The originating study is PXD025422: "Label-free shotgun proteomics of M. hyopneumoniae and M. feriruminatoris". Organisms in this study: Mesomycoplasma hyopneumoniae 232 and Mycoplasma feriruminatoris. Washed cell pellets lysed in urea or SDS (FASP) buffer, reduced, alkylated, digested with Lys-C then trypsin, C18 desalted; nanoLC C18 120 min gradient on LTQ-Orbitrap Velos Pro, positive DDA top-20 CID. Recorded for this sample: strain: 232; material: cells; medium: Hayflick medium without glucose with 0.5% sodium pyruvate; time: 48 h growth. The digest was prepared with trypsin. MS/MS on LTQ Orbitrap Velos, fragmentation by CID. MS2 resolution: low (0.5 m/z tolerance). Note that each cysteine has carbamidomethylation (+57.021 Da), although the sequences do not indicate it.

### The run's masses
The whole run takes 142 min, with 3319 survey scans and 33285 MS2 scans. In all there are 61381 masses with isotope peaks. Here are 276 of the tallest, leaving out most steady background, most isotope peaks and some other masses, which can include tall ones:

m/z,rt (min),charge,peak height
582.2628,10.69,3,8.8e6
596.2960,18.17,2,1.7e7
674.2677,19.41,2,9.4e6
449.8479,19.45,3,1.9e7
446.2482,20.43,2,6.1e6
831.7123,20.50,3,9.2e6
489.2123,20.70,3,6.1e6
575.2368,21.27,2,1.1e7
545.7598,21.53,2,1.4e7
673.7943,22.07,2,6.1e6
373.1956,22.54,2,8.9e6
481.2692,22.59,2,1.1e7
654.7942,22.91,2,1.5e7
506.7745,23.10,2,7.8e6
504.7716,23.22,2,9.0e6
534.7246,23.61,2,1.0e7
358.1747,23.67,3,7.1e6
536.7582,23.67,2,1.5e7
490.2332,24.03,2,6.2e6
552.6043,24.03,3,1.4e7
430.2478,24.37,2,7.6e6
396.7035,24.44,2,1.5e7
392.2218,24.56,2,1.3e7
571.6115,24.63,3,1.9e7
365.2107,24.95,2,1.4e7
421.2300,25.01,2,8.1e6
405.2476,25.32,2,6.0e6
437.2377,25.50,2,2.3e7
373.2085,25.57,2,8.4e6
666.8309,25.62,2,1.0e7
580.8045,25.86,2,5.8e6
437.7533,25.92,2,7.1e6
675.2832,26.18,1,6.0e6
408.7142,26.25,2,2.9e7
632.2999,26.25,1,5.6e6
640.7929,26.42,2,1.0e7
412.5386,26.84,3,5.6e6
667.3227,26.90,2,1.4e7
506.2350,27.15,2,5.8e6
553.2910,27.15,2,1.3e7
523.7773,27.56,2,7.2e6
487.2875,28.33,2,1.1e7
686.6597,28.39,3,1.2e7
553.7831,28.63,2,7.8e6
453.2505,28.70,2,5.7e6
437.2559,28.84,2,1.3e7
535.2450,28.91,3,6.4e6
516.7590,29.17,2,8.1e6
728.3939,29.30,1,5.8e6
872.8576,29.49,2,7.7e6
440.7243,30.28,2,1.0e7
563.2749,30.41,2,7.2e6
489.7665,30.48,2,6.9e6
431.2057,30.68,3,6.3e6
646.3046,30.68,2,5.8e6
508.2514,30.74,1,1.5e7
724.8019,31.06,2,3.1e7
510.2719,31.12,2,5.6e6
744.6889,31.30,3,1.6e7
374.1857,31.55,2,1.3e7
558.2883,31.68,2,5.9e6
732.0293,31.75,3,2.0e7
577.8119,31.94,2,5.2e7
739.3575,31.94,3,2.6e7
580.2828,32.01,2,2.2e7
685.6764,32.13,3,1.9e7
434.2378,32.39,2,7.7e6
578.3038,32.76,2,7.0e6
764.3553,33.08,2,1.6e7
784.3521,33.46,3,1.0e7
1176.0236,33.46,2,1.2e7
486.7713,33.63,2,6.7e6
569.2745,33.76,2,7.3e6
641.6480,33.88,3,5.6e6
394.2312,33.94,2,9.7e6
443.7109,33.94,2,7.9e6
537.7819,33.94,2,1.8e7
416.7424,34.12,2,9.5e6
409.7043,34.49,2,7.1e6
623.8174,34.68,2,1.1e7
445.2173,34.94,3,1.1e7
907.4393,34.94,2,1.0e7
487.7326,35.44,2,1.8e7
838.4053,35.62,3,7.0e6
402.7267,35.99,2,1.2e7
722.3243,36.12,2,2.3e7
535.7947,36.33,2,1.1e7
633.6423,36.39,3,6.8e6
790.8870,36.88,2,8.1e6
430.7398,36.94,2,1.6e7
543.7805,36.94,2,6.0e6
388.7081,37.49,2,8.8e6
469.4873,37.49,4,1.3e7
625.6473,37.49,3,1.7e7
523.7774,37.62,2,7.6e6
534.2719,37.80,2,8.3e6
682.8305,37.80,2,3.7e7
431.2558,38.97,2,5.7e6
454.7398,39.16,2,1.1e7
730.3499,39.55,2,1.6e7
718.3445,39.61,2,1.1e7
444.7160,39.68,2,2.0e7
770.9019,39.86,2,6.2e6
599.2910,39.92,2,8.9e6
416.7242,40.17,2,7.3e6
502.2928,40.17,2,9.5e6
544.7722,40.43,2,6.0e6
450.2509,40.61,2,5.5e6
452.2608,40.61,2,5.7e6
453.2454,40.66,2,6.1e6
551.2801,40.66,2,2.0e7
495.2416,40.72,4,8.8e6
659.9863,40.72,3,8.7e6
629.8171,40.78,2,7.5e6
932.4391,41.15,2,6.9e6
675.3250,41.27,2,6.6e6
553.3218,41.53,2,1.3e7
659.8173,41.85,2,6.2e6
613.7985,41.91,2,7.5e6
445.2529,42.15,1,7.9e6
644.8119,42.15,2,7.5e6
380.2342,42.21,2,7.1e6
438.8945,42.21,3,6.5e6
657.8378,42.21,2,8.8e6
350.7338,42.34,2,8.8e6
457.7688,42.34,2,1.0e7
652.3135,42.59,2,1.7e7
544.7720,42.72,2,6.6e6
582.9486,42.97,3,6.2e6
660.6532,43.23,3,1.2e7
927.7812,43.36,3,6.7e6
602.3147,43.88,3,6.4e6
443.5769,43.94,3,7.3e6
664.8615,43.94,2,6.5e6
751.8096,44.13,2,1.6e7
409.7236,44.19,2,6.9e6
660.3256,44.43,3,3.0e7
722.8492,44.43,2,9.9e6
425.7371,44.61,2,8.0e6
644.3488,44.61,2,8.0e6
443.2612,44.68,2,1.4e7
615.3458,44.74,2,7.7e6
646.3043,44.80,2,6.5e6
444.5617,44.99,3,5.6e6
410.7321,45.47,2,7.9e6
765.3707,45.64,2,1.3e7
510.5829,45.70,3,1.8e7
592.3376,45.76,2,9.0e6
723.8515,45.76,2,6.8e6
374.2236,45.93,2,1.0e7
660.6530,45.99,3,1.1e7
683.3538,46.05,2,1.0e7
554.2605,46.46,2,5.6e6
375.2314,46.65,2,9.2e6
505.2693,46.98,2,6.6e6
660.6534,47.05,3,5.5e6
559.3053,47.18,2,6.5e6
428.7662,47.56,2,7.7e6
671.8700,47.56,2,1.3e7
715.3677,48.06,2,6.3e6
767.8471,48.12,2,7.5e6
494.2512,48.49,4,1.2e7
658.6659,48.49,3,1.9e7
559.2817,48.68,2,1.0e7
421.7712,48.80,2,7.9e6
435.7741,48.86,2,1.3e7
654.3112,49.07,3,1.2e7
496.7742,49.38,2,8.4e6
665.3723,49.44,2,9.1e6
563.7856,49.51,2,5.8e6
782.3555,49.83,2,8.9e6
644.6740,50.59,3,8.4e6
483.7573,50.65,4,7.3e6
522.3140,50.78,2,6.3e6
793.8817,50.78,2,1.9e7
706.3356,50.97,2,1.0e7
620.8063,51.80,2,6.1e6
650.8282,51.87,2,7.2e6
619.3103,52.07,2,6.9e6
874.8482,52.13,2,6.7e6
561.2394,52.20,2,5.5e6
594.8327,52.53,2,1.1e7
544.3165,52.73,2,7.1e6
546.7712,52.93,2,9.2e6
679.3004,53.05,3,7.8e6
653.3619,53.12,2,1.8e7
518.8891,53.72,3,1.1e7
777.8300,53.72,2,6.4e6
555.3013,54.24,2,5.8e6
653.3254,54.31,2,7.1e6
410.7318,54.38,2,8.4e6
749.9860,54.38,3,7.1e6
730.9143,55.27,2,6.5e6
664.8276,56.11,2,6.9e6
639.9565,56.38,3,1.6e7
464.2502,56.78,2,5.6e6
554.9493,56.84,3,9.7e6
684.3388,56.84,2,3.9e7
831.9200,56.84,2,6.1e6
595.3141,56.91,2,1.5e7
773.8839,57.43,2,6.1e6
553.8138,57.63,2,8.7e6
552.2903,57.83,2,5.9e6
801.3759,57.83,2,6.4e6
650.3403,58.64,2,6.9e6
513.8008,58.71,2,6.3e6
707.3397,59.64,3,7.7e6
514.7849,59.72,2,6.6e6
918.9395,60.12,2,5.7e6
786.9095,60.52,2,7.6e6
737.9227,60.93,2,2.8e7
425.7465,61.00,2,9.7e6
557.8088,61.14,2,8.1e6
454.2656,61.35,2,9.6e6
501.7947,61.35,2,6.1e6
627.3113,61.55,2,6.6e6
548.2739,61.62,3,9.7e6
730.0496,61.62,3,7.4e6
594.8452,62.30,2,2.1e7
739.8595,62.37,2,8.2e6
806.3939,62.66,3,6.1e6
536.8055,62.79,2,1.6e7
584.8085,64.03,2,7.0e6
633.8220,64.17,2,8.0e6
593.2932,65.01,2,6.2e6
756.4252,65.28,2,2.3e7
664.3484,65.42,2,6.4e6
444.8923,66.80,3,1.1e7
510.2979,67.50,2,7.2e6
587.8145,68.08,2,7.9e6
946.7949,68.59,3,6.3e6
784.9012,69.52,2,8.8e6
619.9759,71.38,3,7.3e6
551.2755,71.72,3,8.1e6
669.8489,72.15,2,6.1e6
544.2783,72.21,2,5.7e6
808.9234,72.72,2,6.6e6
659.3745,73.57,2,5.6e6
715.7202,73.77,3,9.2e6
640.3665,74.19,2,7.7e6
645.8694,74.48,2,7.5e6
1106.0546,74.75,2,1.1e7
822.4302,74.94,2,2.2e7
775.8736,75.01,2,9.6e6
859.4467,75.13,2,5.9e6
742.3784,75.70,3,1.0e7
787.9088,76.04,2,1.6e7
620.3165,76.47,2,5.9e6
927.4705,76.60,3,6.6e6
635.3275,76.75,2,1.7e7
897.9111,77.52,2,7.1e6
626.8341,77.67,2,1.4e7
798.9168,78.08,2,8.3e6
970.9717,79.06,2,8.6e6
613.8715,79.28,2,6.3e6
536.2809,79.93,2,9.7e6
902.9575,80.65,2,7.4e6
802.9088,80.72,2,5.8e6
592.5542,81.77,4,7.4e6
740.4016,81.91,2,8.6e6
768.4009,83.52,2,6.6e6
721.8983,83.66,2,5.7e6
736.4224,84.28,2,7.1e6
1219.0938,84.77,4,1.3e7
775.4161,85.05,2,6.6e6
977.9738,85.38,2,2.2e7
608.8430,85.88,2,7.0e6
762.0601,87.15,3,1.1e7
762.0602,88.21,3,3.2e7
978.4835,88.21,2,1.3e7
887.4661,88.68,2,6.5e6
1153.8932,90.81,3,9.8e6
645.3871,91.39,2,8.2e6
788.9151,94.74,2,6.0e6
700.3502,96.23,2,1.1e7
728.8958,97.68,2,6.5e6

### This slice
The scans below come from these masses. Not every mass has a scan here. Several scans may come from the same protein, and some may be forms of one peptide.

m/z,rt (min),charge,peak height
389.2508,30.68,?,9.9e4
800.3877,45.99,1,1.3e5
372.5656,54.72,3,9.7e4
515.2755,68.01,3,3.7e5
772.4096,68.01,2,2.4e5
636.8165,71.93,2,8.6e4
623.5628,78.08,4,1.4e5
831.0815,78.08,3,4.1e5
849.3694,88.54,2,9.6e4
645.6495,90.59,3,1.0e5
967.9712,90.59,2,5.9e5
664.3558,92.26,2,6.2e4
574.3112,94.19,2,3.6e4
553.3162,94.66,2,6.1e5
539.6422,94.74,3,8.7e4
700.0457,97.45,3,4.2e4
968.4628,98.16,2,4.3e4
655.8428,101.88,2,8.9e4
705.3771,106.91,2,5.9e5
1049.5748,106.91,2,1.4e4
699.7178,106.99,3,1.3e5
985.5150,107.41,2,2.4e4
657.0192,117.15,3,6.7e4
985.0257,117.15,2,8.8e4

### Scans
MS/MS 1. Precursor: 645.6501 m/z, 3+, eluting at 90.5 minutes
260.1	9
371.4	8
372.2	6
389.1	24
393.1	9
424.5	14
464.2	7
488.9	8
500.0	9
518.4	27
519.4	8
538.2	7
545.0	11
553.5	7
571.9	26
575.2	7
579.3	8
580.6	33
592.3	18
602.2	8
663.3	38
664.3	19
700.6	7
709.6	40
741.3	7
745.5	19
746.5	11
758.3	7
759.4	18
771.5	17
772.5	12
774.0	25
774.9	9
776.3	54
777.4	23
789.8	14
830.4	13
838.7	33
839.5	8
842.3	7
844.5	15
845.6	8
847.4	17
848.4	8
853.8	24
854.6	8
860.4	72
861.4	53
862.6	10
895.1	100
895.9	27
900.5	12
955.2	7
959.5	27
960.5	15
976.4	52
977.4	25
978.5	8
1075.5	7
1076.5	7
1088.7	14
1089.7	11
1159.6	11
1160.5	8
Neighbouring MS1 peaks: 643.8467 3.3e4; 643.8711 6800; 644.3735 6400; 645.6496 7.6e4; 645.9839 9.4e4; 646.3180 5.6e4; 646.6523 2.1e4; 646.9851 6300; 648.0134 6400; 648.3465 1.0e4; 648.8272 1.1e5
Rank 1: NDYAQAIAEVDNIEEIK, 99%
Interpreted peaks:
260.1,y(2)
371.4,y(3)-H2O
389.1,y(3)
393.1,b(3)
424.5,b(8) 2+
464.2,b(4)
488.9,b(9) 2+
518.4,y(4)
519.4,y(4) 13C
538.2,b(10) 2+
545.0,y(9) 2+
575.2,b(5)-NH3
580.6,y(10) 2+
592.3,b(5)
663.3,b(6)
664.3,b(6) 13C
700.6,b(13)-H2O 2+
709.6,b(13) 2+
745.5,y(6)
746.5,y(6) 13C
758.3,b(7)-H2O
759.4,b(7)-NH3
774.0,b(14) 2+
776.3,b(7)
777.4,b(7) 13C
838.7,b(15) 2+
842.3,y(7)-H2O
847.4,b(8)
848.4,b(8) 13C
853.8,y(15) 2+
860.4,y(7)
895.1,b(16) 2+
959.5,y(8)
960.5,y(8) 13C
976.4,b(9)
977.4,b(9) 13C
1075.5,b(10)
1088.7,y(9)
1089.7,y(9) 13C
1159.6,y(10)
1160.5,y(10) 13C

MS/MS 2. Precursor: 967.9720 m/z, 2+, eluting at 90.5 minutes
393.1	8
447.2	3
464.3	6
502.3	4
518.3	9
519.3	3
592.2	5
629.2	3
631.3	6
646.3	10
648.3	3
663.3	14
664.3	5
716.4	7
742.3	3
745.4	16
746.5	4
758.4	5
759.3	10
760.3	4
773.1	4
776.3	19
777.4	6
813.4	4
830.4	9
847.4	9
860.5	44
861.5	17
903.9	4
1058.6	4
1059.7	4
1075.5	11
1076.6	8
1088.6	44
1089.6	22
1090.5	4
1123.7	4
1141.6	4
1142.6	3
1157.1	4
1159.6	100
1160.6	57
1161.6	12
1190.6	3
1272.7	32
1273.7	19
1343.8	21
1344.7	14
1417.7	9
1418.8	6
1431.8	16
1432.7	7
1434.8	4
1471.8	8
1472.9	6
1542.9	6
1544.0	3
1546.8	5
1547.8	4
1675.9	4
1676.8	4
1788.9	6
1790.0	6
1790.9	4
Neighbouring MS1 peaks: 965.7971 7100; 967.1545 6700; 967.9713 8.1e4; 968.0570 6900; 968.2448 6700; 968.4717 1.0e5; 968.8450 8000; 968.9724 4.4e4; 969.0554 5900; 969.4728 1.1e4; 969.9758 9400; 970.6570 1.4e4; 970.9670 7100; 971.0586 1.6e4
Same neutral mass as scan 1, at another charge and at about the same time. Recurring here: that scan's b(7), b(8), b(10), y(4), y(6), y(7), y(9) and y(10).
Rank 1: NDYAQAIAEVDNIEEIK, 99%
Interpreted peaks:
393.1,b(3)
447.2,b(4)-NH3
464.3,b(4)
518.3,y(4)
519.3,y(4) 13C
592.2,b(5)
631.3,y(5)
646.3,b(6)-NH3
663.3,b(6)
664.3,b(6) 13C
745.4,y(6)
746.5,y(6) 13C
758.4,b(7)-H2O
759.3,b(7)-NH3
760.3,b(7)-NH3 13C
776.3,b(7)
777.4,b(7) 13C
830.4,b(8)-NH3
847.4,b(8)
860.5,y(7)
861.5,y(7) 13C
1058.6,b(10)-NH3
1075.5,b(10)
1076.6,b(10) 13C
1088.6,y(9)
1089.6,y(9) 13C
1141.6,y(10)-H2O
1159.6,y(10)
1160.6,y(10) 13C
1190.6,b(11)
1272.7,y(11)
1273.7,y(11) 13C
1343.8,y(12)
1344.7,y(12) 13C
1417.7,b(13)
1418.8,b(13) 13C
1471.8,y(13)
1472.9,y(13) 13C
1542.9,y(14)
1544.0,y(14) 13C
1546.8,b(14)
1547.8,b(14) 13C
1675.9,b(15)
1676.8,b(15) 13C
1788.9,b(16)
1790.0,b(16) 13C

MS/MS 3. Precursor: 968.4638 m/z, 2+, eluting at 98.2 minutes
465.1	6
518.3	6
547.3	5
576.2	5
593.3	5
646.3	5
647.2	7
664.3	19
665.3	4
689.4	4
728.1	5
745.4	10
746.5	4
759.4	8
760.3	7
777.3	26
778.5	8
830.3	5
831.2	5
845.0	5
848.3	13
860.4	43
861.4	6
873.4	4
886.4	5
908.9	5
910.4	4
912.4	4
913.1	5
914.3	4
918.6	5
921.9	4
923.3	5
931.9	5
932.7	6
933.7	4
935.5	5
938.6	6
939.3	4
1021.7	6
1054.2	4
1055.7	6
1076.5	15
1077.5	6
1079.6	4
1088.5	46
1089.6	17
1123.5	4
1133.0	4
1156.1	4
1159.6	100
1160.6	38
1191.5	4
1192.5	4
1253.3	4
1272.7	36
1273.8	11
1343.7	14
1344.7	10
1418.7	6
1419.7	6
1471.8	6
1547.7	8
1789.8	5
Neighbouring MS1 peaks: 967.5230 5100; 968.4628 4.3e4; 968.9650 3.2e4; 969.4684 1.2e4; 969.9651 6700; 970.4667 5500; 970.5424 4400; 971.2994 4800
Compared with scan 2, this peptide measures about 0.98 Da heavier. Recurring here: scan 2's y(4), y(6), y(7), y(9), y(10), y(11), y(12) and y(13).
Rank 1: N[Deamidated]DYAQAIAEVDNIEEIK, 95%
Interpreted peaks:
465.1,b(4)
518.3,y(4)
576.2,b(5)-NH3
593.3,b(5)
646.3,b(6)-H2O
647.2,b(6)-NH3
664.3,b(6)
665.3,b(6) 13C
745.4,y(6)
746.5,y(6) 13C
759.4,b(7)-H2O
777.3,b(7)
848.3,b(8)
860.4,y(7)
861.4,y(7) 13C
1076.5,b(10)
1077.5,b(10) 13C
1088.5,y(9)
1089.6,y(9) 13C
1159.6,y(10)
1160.6,y(10) 13C
1191.5,b(11)
1272.7,y(11)
1273.8,y(11) 13C
1343.7,y(12)
1344.7,y(12) 13C
1418.7,b(13)
1419.7,b(13) 13C
1471.8,y(13)
1547.7,b(14)
1789.8,b(16)

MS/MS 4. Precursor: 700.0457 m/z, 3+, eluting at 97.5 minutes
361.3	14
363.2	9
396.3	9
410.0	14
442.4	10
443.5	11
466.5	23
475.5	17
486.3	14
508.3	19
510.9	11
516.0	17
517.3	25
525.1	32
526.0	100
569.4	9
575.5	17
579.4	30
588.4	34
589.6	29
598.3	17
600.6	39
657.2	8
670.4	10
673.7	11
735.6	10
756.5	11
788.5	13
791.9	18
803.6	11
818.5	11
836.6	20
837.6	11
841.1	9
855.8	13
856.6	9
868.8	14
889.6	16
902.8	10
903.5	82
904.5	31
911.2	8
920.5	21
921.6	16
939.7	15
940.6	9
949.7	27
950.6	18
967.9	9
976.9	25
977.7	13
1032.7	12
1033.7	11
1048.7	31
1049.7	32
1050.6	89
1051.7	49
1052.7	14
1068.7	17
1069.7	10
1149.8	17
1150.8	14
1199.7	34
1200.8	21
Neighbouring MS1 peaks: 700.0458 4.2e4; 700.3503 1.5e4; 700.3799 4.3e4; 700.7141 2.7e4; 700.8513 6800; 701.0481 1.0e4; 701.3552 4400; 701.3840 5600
Rank 1: KFSPFQTLVFN[Deamidated]SLAQEIK, 99%
Interpreted peaks:
363.2,b(3)
442.4,b(4)-H2O
475.5,b(8) 2+
516.0,b(9)-H2O 2+
517.3,y(4)
525.1,b(9) 2+
526.0,y(9) 2+
575.5,y(10) 2+
579.4,a(5)
588.4,y(5)
598.3,b(10) 2+
735.6,b(6)
788.5,y(7)
791.9,b(14) 2+
818.5,b(7)-H2O
836.6,b(7)
837.6,b(7) 13C
855.8,b(15) 2+
868.8,y(15) 2+
903.5,y(8)
904.5,y(8) 13C
911.2,b(16)-H2O 2+
949.7,b(8)
950.6,b(8) 13C
1048.7,b(9)
1050.6,y(9)
1051.7,y(9) 13C
1149.8,y(10)
1150.8,y(10) 13C

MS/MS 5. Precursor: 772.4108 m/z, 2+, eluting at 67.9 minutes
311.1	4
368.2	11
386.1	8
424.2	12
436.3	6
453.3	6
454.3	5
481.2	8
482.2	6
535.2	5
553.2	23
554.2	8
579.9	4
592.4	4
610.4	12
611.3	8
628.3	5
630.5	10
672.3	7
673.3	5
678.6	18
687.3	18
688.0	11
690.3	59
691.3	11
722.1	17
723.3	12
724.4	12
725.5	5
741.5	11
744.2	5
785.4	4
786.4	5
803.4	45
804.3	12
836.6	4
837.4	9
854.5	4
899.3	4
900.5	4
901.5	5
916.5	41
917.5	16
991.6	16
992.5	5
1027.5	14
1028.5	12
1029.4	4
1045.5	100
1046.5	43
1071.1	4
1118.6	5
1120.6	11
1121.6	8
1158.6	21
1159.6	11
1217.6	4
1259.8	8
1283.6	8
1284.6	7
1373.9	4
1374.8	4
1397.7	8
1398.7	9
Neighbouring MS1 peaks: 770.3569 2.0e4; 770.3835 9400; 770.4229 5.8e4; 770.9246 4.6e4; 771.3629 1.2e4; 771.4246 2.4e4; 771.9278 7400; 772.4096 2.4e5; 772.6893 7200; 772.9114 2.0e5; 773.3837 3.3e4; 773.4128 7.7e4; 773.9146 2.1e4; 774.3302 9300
Rank 1: GLNTIEIIHEYNK, 99%
Interpreted peaks:
368.2,b(4)-H2O
386.1,b(4)
424.2,y(3)
481.2,b(5)-H2O
535.2,y(4)-H2O
553.2,y(4)
554.2,y(4) 13C
579.9,y(9) 2+
628.3,b(6)
630.5,y(10) 2+
672.3,y(5)-H2O
678.6,y(11)-H2O 2+
687.3,y(11) 2+
690.3,y(5)
691.3,y(5) 13C
724.4,b(7)-NH3
725.5,b(7)-NH3 13C
741.5,b(7)
785.4,y(6)-H2O
786.4,y(6)-NH3
803.4,y(6)
804.3,y(6) 13C
836.6,b(8)-H2O
837.4,b(8)-NH3
854.5,b(8)
899.3,y(7)-NH3
916.5,y(7)
917.5,y(7) 13C
991.6,b(9)
992.5,b(9) 13C
1027.5,y(8)-H2O
1045.5,y(8)
1046.5,y(8) 13C
1120.6,b(10)
1121.6,b(10) 13C
1158.6,y(9)
1159.6,y(9) 13C
1259.8,y(10)
1283.6,b(11)
1284.6,b(11) 13C
1397.7,b(12)

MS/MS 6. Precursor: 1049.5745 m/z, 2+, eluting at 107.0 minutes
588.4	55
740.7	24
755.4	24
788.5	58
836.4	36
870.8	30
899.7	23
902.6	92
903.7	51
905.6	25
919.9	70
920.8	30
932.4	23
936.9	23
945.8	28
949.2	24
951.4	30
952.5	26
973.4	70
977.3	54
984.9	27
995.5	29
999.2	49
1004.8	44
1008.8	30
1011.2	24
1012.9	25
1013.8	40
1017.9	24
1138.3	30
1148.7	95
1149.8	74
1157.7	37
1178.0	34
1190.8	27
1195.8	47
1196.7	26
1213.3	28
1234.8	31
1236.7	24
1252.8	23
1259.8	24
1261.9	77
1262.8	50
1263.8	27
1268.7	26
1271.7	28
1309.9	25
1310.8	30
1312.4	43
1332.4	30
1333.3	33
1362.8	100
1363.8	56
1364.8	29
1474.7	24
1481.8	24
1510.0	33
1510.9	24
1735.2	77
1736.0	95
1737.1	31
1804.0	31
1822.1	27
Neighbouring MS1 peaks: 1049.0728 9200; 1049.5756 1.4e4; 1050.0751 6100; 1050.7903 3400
Rank 1: KFSPFQTLVFNSLAQEIK isolated at M+1, 98%
Interpreted peaks:
588.4,y(5)
788.5,y(7)
836.4,b(7)
902.6,y(8)
903.7,y(8) 13C
1148.7,y(10)
1149.8,y(10) 13C
1195.8,b(10)
1196.7,b(10) 13C
1261.9,y(11)
1262.8,y(11) 13C
1309.9,b(11)
1362.8,y(12)
1363.8,y(12) 13C
1510.0,b(13)
1510.9,b(13) 13C
1735.2,y(15)
1736.0,y(15) 13C
1822.1,y(16)

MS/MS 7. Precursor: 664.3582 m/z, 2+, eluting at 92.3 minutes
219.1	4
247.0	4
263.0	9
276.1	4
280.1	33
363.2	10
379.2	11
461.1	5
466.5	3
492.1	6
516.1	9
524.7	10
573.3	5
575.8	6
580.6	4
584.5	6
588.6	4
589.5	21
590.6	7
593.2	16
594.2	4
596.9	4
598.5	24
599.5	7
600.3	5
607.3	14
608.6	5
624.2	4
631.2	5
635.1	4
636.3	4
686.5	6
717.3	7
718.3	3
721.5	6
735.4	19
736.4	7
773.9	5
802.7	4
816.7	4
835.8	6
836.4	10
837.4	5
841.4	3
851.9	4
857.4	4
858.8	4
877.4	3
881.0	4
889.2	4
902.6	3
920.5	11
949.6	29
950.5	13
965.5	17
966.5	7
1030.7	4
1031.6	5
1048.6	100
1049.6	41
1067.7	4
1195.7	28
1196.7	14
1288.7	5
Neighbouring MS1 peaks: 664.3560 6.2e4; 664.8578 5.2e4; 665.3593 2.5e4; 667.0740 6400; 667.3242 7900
Compared with scan 4, this peptide measures about 770.41 Da lighter. Recurring here: scan 4's b(3), b(6), b(7), b(8), b(9) and b(10) 2+. Shifted by that mass: scan 4's y(9) to 280.1 (y(2) here), y(10) to 379.2 (y(3) here).
Rank 1: KFSPFQTLVFN, 99%
Interpreted peaks:
263.0,y(2)-NH3
276.1,b(2)
280.1,y(2)
363.2,b(3)
379.2,y(3)
593.2,y(5)
594.2,y(5) 13C
598.5,b(10) 2+
607.3,b(5)
717.3,b(6)-H2O
721.5,y(6)
735.4,b(6)
736.4,b(6) 13C
836.4,b(7)
837.4,b(7) 13C
949.6,b(8)
950.5,b(8) 13C
965.5,y(8)
966.5,y(8) 13C
1030.7,b(9)-H2O
1031.6,b(9)-NH3
1048.6,b(9)
1049.6,b(9) 13C
1195.7,b(10)
1196.7,b(10) 13C

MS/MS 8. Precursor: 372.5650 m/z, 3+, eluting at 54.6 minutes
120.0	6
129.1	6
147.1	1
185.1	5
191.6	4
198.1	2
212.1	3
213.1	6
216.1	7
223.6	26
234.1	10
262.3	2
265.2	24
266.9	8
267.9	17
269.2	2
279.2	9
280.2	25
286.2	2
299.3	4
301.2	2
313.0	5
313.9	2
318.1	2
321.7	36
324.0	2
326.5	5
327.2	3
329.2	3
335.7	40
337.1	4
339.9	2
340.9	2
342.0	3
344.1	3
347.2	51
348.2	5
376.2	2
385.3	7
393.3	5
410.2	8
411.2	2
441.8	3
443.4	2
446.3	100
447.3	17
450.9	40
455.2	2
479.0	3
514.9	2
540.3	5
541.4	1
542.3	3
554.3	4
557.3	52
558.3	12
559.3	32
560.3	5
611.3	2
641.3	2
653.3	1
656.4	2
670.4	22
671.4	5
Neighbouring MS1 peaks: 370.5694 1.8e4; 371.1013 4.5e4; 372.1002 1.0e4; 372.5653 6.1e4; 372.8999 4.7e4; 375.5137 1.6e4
Rank 1: SKPPFIVISK, 99%
Interpreted peaks:
120.0,imm F
129.1,y(1)-H2O
223.6,y(4) 2+
234.1,y(2)
279.2,b(5) 2+
280.2,y(5) 2+
329.2,y(3)-H2O
335.7,b(6) 2+
347.2,y(3)
385.3,b(7) 2+
410.2,b(4)
411.2,b(4) 13C
446.3,y(4)
447.3,y(4) 13C
450.9,y(8) 2+
557.3,b(5)
558.3,b(5) 13C
559.3,y(5)
560.3,y(5) 13C
670.4,b(6)
671.4,b(6) 13C

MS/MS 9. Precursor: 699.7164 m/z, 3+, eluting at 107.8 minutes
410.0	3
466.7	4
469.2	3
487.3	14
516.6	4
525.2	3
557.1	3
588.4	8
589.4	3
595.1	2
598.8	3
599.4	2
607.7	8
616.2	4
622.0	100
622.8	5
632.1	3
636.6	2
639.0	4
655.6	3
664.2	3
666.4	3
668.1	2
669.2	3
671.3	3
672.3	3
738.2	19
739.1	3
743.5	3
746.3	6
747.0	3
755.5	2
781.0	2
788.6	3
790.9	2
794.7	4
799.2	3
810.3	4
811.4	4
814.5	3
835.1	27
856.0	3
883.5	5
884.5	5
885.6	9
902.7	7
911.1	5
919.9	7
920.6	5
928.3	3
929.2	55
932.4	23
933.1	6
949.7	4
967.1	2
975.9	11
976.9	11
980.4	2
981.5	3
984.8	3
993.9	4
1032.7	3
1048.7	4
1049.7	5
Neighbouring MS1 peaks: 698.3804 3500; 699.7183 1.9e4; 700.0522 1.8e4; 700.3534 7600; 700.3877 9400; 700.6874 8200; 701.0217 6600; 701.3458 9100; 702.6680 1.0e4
Compared with scan 4, this peptide measures about 0.99 Da lighter. Recurring here: that scan's b(8), b(9), y(5) and y(7).
Rank 1: KFSPFQTLVFNSLAQEIK, 99%
Interpreted peaks:
588.4,y(5)
589.4,y(5) 13C
788.6,y(7)
885.6,y(8)-NH3
949.7,b(8)
975.9,b(17) 2+ or y(17)-H2O 2+
1048.7,b(9)
1049.7,y(9)

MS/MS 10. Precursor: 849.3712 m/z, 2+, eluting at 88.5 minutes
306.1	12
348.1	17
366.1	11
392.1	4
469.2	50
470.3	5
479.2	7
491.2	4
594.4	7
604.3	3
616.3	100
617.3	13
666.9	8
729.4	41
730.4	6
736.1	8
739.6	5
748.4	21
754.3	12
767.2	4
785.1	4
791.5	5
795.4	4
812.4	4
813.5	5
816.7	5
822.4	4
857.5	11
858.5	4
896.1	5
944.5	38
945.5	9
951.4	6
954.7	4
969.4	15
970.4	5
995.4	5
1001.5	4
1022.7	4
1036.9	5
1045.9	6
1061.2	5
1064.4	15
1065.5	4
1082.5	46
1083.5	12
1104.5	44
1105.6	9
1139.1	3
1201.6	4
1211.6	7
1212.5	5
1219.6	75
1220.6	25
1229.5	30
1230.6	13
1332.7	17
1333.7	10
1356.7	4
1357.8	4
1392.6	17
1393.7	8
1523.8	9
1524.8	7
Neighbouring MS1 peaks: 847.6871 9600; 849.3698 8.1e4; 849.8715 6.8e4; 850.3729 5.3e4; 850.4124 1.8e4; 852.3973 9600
Rank 1: DSYLDCSQIFYMR, 99%
Interpreted peaks:
306.1,y(2)
348.1,b(3)-H2O
366.1,b(3)
469.2,y(3)
470.3,y(3) 13C
479.2,b(4)
594.4,b(5)
616.3,y(4)
617.3,y(4) 13C
666.9,y(10) 2+
729.4,y(5)
730.4,y(5) 13C
736.1,b(6)-H2O
748.4,y(11) 2+
754.3,b(6)
857.5,y(6)
858.5,y(6) 13C
944.5,y(7)
945.5,y(7) 13C
951.4,b(8)-H2O
969.4,b(8)
970.4,b(8) 13C
1064.4,b(9)-H2O
1082.5,b(9)
1083.5,b(9) 13C
1104.5,y(8)
1105.6,y(8) 13C
1211.6,b(10)-H2O
1219.6,y(9)
1220.6,y(9) 13C
1229.5,b(10)
1230.6,b(10) 13C
1332.7,y(10)
1333.7,y(10) 13C
1392.6,b(11)
1393.7,b(11) 13C
1523.8,b(12)
1524.8,b(12) 13C

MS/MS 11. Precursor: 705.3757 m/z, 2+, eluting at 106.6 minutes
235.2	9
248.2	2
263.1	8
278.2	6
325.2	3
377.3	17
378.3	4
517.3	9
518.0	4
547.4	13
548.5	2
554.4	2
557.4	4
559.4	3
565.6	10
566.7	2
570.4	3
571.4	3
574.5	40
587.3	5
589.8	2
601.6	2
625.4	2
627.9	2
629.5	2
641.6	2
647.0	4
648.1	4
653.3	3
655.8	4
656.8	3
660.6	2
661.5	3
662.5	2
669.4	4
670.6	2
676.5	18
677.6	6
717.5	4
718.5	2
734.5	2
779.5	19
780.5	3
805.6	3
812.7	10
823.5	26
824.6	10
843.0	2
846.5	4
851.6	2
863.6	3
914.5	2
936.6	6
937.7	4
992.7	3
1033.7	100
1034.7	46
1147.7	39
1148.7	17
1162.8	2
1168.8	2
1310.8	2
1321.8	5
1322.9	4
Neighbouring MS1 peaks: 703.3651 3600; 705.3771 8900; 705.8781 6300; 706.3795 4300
Rank 1: VYNPLFEWITK, 99%
Interpreted peaks:
235.2,a(2)
248.2,y(2)
263.1,b(2)
377.3,b(3)
378.3,b(3) 13C
517.3,y(8) 2+
547.4,y(4)
548.5,y(4) 13C
559.4,a(5)
565.6,y(9)-H2O 2+
570.4,b(5)-NH3
574.5,y(9) 2+
587.3,b(5)
676.5,y(5)
677.6,y(5) 13C
717.5,b(6)-NH3
718.5,b(6)-NH3 13C
734.5,b(6)
805.6,y(6)-H2O
823.5,y(6)
824.6,y(6) 13C
846.5,b(7)-NH3
863.6,b(7)
936.6,y(7)
937.7,y(7) 13C
1033.7,y(8)
1034.7,y(8) 13C
1147.7,y(9)
1148.7,y(9) 13C
1162.8,b(9)

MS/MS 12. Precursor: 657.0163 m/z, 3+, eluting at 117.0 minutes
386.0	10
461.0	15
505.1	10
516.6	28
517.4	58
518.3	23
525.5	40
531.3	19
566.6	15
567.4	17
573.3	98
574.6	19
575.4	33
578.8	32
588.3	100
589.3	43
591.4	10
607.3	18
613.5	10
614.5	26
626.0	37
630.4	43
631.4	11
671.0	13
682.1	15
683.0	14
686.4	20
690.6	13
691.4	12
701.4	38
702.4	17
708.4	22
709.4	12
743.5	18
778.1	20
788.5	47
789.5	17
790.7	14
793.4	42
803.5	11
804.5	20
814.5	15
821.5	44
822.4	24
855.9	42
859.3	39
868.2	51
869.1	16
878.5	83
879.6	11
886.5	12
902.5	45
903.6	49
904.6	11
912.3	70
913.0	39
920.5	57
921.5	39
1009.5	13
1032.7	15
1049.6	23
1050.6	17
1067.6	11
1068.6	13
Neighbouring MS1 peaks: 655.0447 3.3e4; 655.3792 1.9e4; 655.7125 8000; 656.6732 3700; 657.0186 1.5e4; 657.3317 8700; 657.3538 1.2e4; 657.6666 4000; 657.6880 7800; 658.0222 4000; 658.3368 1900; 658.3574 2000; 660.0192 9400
Relative to scan 9, this peptide measures about 128.10 Da lighter. Shared peaks include that scan's y(5), y(7) and y(9). Shifted by that mass: that scan's b(8) to 821.5 (b(7) here), b(9) to 920.5 (b(8) here).
Rank 1: FSPFQTLVFNSLAQEIK, 99%
Interpreted peaks:
461.0,b(8) 2+
517.4,y(4)
518.3,y(4) 13C
525.5,y(9) 2+
588.3,y(5)
589.3,y(5) 13C
591.4,b(10) 2+
607.3,b(5)
626.0,b(11)-H2O 2+
682.1,y(12) 2+
701.4,y(6)
702.4,y(6) 13C
708.4,b(6)
709.4,b(6) 13C
788.5,y(7)
789.5,y(7) 13C
821.5,b(7)
822.4,b(7) 13C
855.9,b(15) 2+
868.2,y(15) 2+
902.5,y(8)
912.3,b(16) 2+
920.5,b(8)
921.5,b(8) 13C
1049.6,y(9)
1050.6,y(9) 13C
1067.6,b(9)

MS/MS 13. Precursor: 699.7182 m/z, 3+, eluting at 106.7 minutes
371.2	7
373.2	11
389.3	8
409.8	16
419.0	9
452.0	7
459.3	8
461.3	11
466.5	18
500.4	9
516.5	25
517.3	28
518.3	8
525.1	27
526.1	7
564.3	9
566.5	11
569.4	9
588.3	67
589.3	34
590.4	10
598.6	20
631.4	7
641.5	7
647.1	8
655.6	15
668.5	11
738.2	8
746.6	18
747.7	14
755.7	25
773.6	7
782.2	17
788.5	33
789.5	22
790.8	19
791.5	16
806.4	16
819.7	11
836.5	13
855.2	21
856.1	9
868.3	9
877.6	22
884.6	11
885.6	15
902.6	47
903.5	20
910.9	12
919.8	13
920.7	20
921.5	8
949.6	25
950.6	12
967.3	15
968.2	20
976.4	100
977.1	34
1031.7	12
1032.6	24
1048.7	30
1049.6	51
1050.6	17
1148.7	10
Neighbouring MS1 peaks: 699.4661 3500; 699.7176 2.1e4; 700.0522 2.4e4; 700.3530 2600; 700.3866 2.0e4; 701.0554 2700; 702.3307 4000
Same precursor as scan 9. Shared peaks include that scan's b(8), b(9), y(5), y(7) and y(9).
Rank 1: KFSPFQTLVFNSLAQEIK, 99%
Interpreted peaks:
371.2,y(3)-H2O
389.3,y(3)
419.0,b(7) 2+
452.0,y(8) 2+
500.4,y(4)-NH3
517.3,y(4)
518.3,y(4) 13C
525.1,b(9) 2+
588.3,y(5)
589.3,y(5) 13C
598.6,b(10) 2+
631.4,y(11) 2+
655.6,b(11) 2+
755.7,b(13) 2+
782.2,b(14)-H2O 2+
788.5,y(7)
789.5,y(7) 13C
819.7,y(14) 2+
836.5,b(7)
855.2,b(15) 2+
868.3,y(15) 2+
884.6,y(8)-H2O
902.6,y(8)
903.5,y(8) 13C
919.8,b(16) 2+
949.6,b(8)
950.6,b(8) 13C
967.3,b(17)-H2O 2+
976.4,b(17) 2+
1031.7,y(9)-H2O or b(9)-NH3
1032.6,y(9)-NH3
1048.7,b(9)
1049.6,y(9)
1050.6,y(9) 13C
1148.7,y(10)

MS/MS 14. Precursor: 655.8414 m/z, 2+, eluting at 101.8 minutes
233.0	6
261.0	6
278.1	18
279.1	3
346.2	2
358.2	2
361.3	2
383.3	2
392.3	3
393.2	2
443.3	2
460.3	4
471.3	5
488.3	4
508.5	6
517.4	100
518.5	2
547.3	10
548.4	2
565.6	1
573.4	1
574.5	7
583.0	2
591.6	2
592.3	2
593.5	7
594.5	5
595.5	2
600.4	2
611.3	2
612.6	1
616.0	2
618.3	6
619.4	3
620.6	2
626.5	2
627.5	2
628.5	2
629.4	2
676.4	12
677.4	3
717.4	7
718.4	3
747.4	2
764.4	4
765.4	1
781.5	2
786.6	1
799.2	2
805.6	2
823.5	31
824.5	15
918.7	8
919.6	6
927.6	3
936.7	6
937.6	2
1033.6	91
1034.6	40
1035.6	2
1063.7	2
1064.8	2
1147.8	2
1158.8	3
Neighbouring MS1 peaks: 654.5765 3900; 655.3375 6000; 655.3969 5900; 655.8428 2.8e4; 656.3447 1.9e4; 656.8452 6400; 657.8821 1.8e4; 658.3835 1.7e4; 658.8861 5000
Compared with scan 11, the neutral mass is about 99.07 Da lighter. Shared peaks include scan 11's y(4), y(5), y(6), y(7), y(8), y(8) 2+ and y(9) 2+. Moved by the same mass: scan 11's b(3) to 278.1 (b(2) here), b(5) to 488.3 (b(4) here), b(7) to 764.4 (b(6) here).
Rank 1: YNPLFEWITK, 99%
Interpreted peaks:
261.0,b(2)-NH3
278.1,b(2)
358.2,b(3)-NH3
361.3,y(3)
460.3,a(4)
471.3,b(4)-NH3
488.3,b(4)
517.4,y(8) 2+
547.3,y(4)
548.4,y(4) 13C
574.5,y(9) 2+
618.3,b(5)-NH3
619.4,b(5)-NH3 13C
676.4,y(5)
677.4,y(5) 13C
747.4,b(6)-NH3
764.4,b(6)
765.4,b(6) 13C
823.5,y(6)
824.5,y(6) 13C
936.7,y(7)
937.6,y(7) 13C
1033.6,y(8)
1034.6,y(8) 13C

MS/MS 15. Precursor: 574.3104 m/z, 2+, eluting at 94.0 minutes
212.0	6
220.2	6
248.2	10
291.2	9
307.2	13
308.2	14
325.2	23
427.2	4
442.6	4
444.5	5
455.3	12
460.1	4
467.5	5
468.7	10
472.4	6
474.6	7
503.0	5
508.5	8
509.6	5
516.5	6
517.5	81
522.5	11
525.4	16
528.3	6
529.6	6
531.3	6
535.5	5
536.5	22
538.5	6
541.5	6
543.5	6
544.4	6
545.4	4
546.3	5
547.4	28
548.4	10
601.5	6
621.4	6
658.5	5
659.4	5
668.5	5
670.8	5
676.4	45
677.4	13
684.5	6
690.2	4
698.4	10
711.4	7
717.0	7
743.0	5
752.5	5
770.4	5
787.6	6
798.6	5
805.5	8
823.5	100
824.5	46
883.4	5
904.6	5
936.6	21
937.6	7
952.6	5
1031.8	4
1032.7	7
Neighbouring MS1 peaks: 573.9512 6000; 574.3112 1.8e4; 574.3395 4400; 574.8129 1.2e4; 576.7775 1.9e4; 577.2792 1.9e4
Relative to scan 14, the neutral mass is about 163.06 Da lighter. Shared peaks include that scan's y(4), y(5), y(6), y(7) and y(8) 2+. Shifted by that mass: scan 14's b(4) to 325.2 (b(3) here).
Rank 1: NPLFEWITK, 99%
Interpreted peaks:
248.2,y(2)
307.2,b(3)-H2O
308.2,b(3)-NH3
325.2,b(3)
455.3,b(4)-NH3
468.7,y(7) 2+
472.4,b(4)
508.5,y(8)-H2O 2+
517.5,y(8) 2+
547.4,y(4)
548.4,y(4) 13C
658.5,y(5)-H2O
676.4,y(5)
677.4,y(5) 13C
770.4,b(6)-NH3
787.6,b(6)
805.5,y(6)-H2O
823.5,y(6)
824.5,y(6) 13C
883.4,b(7)-NH3
936.6,y(7)
937.6,y(7) 13C

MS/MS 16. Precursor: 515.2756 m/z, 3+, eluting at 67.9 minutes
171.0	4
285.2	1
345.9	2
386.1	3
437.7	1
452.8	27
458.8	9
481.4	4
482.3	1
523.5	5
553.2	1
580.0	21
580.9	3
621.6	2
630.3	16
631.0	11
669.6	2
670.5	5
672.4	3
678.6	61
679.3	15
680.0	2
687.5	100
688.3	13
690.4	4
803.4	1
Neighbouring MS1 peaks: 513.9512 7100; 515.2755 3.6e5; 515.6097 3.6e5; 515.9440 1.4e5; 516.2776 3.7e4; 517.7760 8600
The same neutral mass as scan 5, in a different charge state and at about the same time. The peaks in common include that scan's b(4), y(6), y(9) 2+, y(10) 2+ and y(11) 2+.
Rank 1: GLNTIEIIHEYNK, 99%
Interpreted peaks:
171.0,b(2)
386.1,b(4)
452.8,y(11)-H2O 3+
458.8,y(7) 2+ or y(11) 3+
481.4,b(5)-H2O
482.3,b(5)-H2O 13C
523.5,y(8) 2+
580.0,y(9) 2+
630.3,y(10) 2+
672.4,y(5)-H2O
678.6,y(11)-H2O 2+
687.5,y(11) 2+
803.4,y(6)

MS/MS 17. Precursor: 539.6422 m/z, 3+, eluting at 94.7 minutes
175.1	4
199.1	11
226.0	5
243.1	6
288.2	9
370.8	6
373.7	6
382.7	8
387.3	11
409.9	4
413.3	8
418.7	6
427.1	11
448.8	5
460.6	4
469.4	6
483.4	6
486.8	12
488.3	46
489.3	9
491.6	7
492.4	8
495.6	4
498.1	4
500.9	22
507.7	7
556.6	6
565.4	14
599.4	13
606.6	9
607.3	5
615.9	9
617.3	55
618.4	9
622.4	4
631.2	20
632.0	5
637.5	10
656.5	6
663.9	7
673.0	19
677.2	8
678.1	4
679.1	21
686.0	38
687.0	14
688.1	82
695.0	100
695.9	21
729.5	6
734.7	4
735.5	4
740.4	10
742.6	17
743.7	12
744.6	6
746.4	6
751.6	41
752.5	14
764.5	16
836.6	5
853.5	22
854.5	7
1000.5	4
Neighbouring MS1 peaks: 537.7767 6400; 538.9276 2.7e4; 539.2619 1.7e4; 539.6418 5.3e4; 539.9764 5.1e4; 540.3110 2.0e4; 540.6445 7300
Rank 1: NQLRLDLFETVLR, 99%
Interpreted peaks:
175.1,y(1)
243.1,b(2)
288.2,y(2)
370.8,b(6) 2+
382.7,y(6) 2+
387.3,y(3)
427.1,b(7) 2+
488.3,y(4)
489.3,y(4) 13C
500.9,b(8) 2+
565.4,b(9) 2+
599.4,y(5)-H2O
615.9,b(10) 2+
617.3,y(5)
618.4,y(5) 13C
622.4,y(10)-H2O 2+
679.1,y(11)-H2O 2+
688.1,y(11) 2+
740.4,b(6)
746.4,y(6)-H2O
751.6,y(12) 2+
764.5,y(6)
853.5,b(7)
854.5,b(7) 13C
1000.5,b(8)

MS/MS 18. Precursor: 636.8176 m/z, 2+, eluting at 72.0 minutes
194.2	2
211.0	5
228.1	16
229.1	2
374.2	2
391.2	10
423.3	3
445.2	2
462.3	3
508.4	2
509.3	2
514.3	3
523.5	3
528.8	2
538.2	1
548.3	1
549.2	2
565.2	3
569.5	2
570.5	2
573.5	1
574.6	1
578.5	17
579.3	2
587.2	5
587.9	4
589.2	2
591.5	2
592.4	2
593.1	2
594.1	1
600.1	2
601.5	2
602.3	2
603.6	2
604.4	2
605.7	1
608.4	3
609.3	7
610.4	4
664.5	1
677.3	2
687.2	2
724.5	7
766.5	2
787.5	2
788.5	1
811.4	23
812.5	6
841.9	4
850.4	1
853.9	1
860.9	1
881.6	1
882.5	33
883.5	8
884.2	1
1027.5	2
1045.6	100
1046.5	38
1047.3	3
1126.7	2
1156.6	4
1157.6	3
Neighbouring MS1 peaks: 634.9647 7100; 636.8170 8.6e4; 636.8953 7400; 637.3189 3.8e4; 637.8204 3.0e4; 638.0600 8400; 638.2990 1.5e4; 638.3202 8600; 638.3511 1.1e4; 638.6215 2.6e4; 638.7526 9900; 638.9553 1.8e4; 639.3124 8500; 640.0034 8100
Rank 1: VQYASDWYLK, 99%
Interpreted peaks:
211.0,b(2)-NH3
228.1,b(2)
391.2,b(3)
423.3,y(3)
462.3,b(4)
514.3,y(8)-H2O 2+
523.5,y(8) 2+
549.2,b(5)
578.5,y(9)-H2O 2+
609.3,y(4)
724.5,y(5)
811.4,y(6)
812.5,y(6) 13C
850.4,b(7)
882.5,y(7)
883.5,y(7) 13C
1045.6,y(8)
1046.5,y(8) 13C
1126.7,b(9)
1156.6,y(9)-NH3
1157.6,y(9)-NH3 13C

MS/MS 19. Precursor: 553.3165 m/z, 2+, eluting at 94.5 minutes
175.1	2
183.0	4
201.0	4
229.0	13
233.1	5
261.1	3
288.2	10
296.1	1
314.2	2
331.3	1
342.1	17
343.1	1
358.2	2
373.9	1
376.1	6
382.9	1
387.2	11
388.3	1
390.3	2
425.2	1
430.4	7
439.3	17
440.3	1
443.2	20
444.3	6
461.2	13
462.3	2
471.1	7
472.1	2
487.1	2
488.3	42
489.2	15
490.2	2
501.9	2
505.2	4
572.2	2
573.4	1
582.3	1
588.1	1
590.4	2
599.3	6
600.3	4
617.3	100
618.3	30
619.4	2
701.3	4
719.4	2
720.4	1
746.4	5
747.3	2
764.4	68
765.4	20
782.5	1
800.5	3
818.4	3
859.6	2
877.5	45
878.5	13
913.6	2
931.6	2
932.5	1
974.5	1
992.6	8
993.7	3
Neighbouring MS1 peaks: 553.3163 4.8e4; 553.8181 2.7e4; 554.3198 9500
Relative to scan 17, the neutral mass is about 511.29 Da lighter. Recurring here: scan 17's y(1), y(2), y(3), y(4), y(5) and y(6). Shifted by that mass: that scan's b(6) to 229.0 (b(2) here), b(7) to 342.1 (b(3) here).
Rank 1: LDLFETVLR, 99%
Interpreted peaks:
175.1,y(1)
201.0,a(2)
229.0,b(2)
288.2,y(2)
342.1,b(3)
387.2,y(3)
388.3,y(3) 13C
439.3,y(7) 2+
461.2,a(4)
488.3,y(4)
590.4,a(5)
599.3,y(5)-H2O
617.3,y(5)
618.3,b(5)
619.4,b(5) 13C
701.3,b(6)-H2O
719.4,b(6)
720.4,b(6) 13C
746.4,y(6)-H2O
764.4,y(6)
765.4,y(6) 13C
800.5,b(7)-H2O
818.4,b(7)
859.6,y(7)-H2O
877.5,y(7)
878.5,y(7) 13C
913.6,b(8)-H2O
931.6,b(8)
932.5,b(8) 13C
992.6,y(8)
993.7,y(8) 13C

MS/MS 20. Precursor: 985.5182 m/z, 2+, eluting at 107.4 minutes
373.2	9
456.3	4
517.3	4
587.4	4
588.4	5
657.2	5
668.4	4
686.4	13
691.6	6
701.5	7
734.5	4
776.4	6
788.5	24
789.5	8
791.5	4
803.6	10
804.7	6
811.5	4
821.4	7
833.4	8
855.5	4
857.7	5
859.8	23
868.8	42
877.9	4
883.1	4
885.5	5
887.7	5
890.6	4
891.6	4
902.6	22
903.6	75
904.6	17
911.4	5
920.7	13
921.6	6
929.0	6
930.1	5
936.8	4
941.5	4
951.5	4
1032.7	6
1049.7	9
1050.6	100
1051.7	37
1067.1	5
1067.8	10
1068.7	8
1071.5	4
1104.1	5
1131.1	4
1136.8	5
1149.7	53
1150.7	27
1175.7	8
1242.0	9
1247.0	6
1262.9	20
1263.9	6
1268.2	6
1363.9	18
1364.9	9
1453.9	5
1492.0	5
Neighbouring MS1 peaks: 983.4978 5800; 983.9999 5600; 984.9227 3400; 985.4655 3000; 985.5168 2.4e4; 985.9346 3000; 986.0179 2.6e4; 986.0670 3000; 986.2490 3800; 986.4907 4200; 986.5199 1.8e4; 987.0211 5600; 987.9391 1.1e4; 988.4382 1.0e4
Compared with scan 12, this peptide measures about 0.99 Da heavier. Shared peaks include that scan's b(7), b(8), b(9), y(4), y(5), y(6) and y(7).
Rank 1: FSPFQTLVFN[Deamidated]SLAQEIK, 98%
Interpreted peaks:
517.3,y(4)
588.4,y(5)
701.5,y(6)
788.5,y(7)
789.5,y(7) 13C
803.6,b(7)-H2O
821.4,b(7)
859.8,y(15)-H2O 2+
868.8,y(15) 2+
885.5,y(8)-H2O
902.6,b(8)-H2O
903.6,y(8)
904.6,y(8) 13C
920.7,b(8)
921.6,b(8) 13C
1032.7,y(9)-H2O
1049.7,b(9)-H2O
1050.6,y(9)
1051.7,y(9) 13C
1067.8,b(9)
1068.7,b(9) 13C
1149.7,y(10)
1150.7,y(10) 13C
1262.9,y(11)
1263.9,y(11) 13C
1363.9,y(12)
1453.9,b(13)
1492.0,y(13)

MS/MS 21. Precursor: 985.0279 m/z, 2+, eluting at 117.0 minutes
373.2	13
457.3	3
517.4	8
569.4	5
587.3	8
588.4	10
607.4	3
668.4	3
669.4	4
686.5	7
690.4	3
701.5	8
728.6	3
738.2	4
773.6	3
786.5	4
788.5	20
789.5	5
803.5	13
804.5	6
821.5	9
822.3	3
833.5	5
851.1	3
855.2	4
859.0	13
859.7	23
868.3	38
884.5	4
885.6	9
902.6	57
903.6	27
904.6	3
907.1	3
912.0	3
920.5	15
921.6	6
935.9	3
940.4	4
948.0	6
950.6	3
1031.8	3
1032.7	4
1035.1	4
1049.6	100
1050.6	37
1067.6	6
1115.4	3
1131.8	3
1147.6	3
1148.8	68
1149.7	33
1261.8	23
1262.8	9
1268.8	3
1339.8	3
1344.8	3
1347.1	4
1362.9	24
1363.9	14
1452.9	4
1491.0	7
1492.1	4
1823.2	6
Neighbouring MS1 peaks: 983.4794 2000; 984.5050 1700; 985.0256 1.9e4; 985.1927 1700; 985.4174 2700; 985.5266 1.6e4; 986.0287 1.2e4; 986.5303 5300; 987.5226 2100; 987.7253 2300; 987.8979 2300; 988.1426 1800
The same neutral mass as scan 12, in a different charge state and at about the same time. Shared peaks include that scan's b(9), y(4), y(5), y(6), y(7), y(8), y(9) and y(15) 2+.
Rank 1: FSPFQTLVFNSLAQEIK, 99%
Interpreted peaks:
517.4,y(4)
588.4,y(5)
607.4,b(5)
690.4,b(6)-H2O
701.5,y(6)
788.5,y(7)
789.5,y(7) 13C
803.5,b(7)-H2O
821.5,b(7)
822.3,b(7) 13C
859.0,y(15)-H2O 2+
868.3,y(15) 2+
884.5,y(8)-H2O
885.6,y(8)-NH3
902.6,y(8)
920.5,b(8)
921.6,b(8) 13C
1031.8,y(9)-H2O
1032.7,y(9)-NH3
1049.6,y(9)
1050.6,y(9) 13C
1067.6,b(9)
1148.8,y(10)
1149.7,y(10) 13C
1261.8,y(11)
1262.8,y(11) 13C
1268.8,b(11)
1344.8,y(12)-H2O
1362.9,y(12)
1363.9,y(12) 13C
1452.9,b(13)
1491.0,y(13)
1492.1,y(13) 13C

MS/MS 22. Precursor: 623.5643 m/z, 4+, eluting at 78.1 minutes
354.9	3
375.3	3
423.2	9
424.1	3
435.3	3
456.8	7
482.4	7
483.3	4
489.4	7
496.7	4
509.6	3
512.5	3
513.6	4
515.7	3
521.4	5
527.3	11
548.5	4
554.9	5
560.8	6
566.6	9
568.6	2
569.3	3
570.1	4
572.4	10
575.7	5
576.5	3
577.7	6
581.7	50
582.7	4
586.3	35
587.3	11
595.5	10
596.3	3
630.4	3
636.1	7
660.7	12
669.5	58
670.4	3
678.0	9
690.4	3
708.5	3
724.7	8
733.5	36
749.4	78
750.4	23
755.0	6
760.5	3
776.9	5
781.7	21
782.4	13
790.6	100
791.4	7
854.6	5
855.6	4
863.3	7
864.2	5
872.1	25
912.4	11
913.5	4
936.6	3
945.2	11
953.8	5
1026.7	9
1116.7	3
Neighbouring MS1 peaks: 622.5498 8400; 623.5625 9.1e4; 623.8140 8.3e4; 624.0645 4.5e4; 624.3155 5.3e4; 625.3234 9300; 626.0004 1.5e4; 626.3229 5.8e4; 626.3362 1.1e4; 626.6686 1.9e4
Rank 1: ERPVIIFHDTEQNYYYYIK, 99%
Interpreted peaks:
423.2,y(3)
424.1,y(3) 13C
482.4,b(4)
527.3,b(13) 3+
581.7,b(14) 3+
586.3,y(4)
587.3,y(4) 13C
595.5,b(5) or y(13) 3+
660.7,b(11)-H2O 2+ or b(11)-NH3 2+
669.5,b(11) 2+
708.5,b(6)
733.5,b(12) 2+
749.4,y(5)
790.6,b(13) 2+
872.1,b(14) 2+
912.4,y(6)
913.5,y(6) 13C
1116.7,b(17) 2+

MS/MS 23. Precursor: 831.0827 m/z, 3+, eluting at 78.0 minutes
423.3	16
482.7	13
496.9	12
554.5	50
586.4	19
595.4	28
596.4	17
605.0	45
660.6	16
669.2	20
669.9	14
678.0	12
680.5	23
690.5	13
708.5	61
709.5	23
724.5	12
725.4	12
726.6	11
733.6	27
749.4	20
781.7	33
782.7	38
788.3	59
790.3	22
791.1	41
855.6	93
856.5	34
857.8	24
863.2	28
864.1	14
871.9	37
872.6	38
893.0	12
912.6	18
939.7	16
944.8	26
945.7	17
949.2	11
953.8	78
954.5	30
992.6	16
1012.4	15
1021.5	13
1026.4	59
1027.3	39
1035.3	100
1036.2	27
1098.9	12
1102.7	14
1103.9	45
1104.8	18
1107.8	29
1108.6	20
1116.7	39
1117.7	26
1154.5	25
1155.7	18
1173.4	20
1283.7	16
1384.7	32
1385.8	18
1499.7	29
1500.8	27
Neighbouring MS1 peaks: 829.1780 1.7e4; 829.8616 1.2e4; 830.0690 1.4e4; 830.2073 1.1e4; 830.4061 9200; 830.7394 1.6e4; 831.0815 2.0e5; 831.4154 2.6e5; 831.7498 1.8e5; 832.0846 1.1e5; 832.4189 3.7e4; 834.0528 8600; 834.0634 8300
Same neutral mass as scan 22, in a different charge state and at about the same time. Shared peaks include that scan's b(12) 2+, b(13) 2+, b(14) 2+, b(17) 2+, y(3), y(4), y(5) and y(6).
Rank 1: ERPVIIFHDTEQNYYYYIK, 99%
Interpreted peaks:
423.3,y(3)
496.9,b(8) 2+
554.5,b(9) 2+
586.4,y(4)
595.4,b(5)
605.0,b(10) 2+
660.6,b(11)-H2O 2+
680.5,a(6)
690.5,b(6)-H2O or b(16) 3+
708.5,b(6)
709.5,b(6) 13C
724.5,b(12)-H2O 2+
733.6,b(12) 2+
749.4,y(5)
781.7,b(13)-H2O 2+
782.7,b(18) 3+
788.3,y(18) 3+
790.3,b(13) 2+
855.6,b(7)
856.5,b(7) 13C
863.2,b(14)-H2O 2+
871.9,b(14) 2+
912.6,y(6)
949.2,y(14) 2+
953.8,b(15) 2+
992.6,b(8)
1026.4,y(7) or b(16)-H2O 2+
1035.3,b(16) 2+
1103.9,y(17) 2+
1107.8,b(17)-H2O 2+ or b(9)
1116.7,b(17) 2+
1154.5,y(8)
1155.7,y(8) 13C
1173.4,b(18) 2+
1283.7,y(9)
1384.7,y(10)
1385.8,y(10) 13C
1499.7,y(11)
1500.8,y(11) 13C

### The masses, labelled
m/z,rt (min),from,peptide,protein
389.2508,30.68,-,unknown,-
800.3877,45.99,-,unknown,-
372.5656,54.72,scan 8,SKPPFIVISK,mhp313
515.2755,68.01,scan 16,GLNTIEIIHEYNK,mhp313
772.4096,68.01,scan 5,GLNTIEIIHEYNK,mhp313
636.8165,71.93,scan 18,VQYASDWYLK,mhp313
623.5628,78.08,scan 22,ERPVIIFHDTEQNYYYYIK,mhp313
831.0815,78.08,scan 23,ERPVIIFHDTEQNYYYYIK,mhp313
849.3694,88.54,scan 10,DSYLDCSQIFYMR,mhp313
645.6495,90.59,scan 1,NDYAQAIAEVDNIEEIK,mhp313
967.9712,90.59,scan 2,NDYAQAIAEVDNIEEIK,mhp313
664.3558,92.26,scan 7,KFSPFQTLVFN,mhp313
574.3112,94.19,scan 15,NPLFEWITK,mhp313
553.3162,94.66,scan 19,LDLFETVLR,mhp313
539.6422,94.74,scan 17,NQLRLDLFETVLR,mhp313
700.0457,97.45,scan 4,KFSPFQTLVFN[Deamidated]SLAQEIK,mhp313
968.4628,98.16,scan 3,N[Deamidated]DYAQAIAEVDNIEEIK,mhp313
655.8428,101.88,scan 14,YNPLFEWITK,mhp313
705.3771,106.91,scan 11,VYNPLFEWITK,mhp313
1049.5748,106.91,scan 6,KFSPFQTLVFNSLAQEIK isolated at M+1,mhp313
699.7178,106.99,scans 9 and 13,KFSPFQTLVFNSLAQEIK,mhp313
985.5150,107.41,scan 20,FSPFQTLVFN[Deamidated]SLAQEIK,mhp313
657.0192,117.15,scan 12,FSPFQTLVFNSLAQEIK,mhp313
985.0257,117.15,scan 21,FSPFQTLVFNSLAQEIK,mhp313

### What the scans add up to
- Scans 1, 2, 3, 4, 5, 6, 7, 8, 9, 10, 11, 12, 13, 14, 15, 16, 17, 18, 19, 20, 21, 22 and 23: 14 peptides of Uncharacterized protein (mhp313, Q600Z0, Mesomycoplasma hyopneumoniae). These scans cover residues 17-53, 87-99, 139-148, 162-188, 202-214, 225-235 and 242-254 of its 360 residues.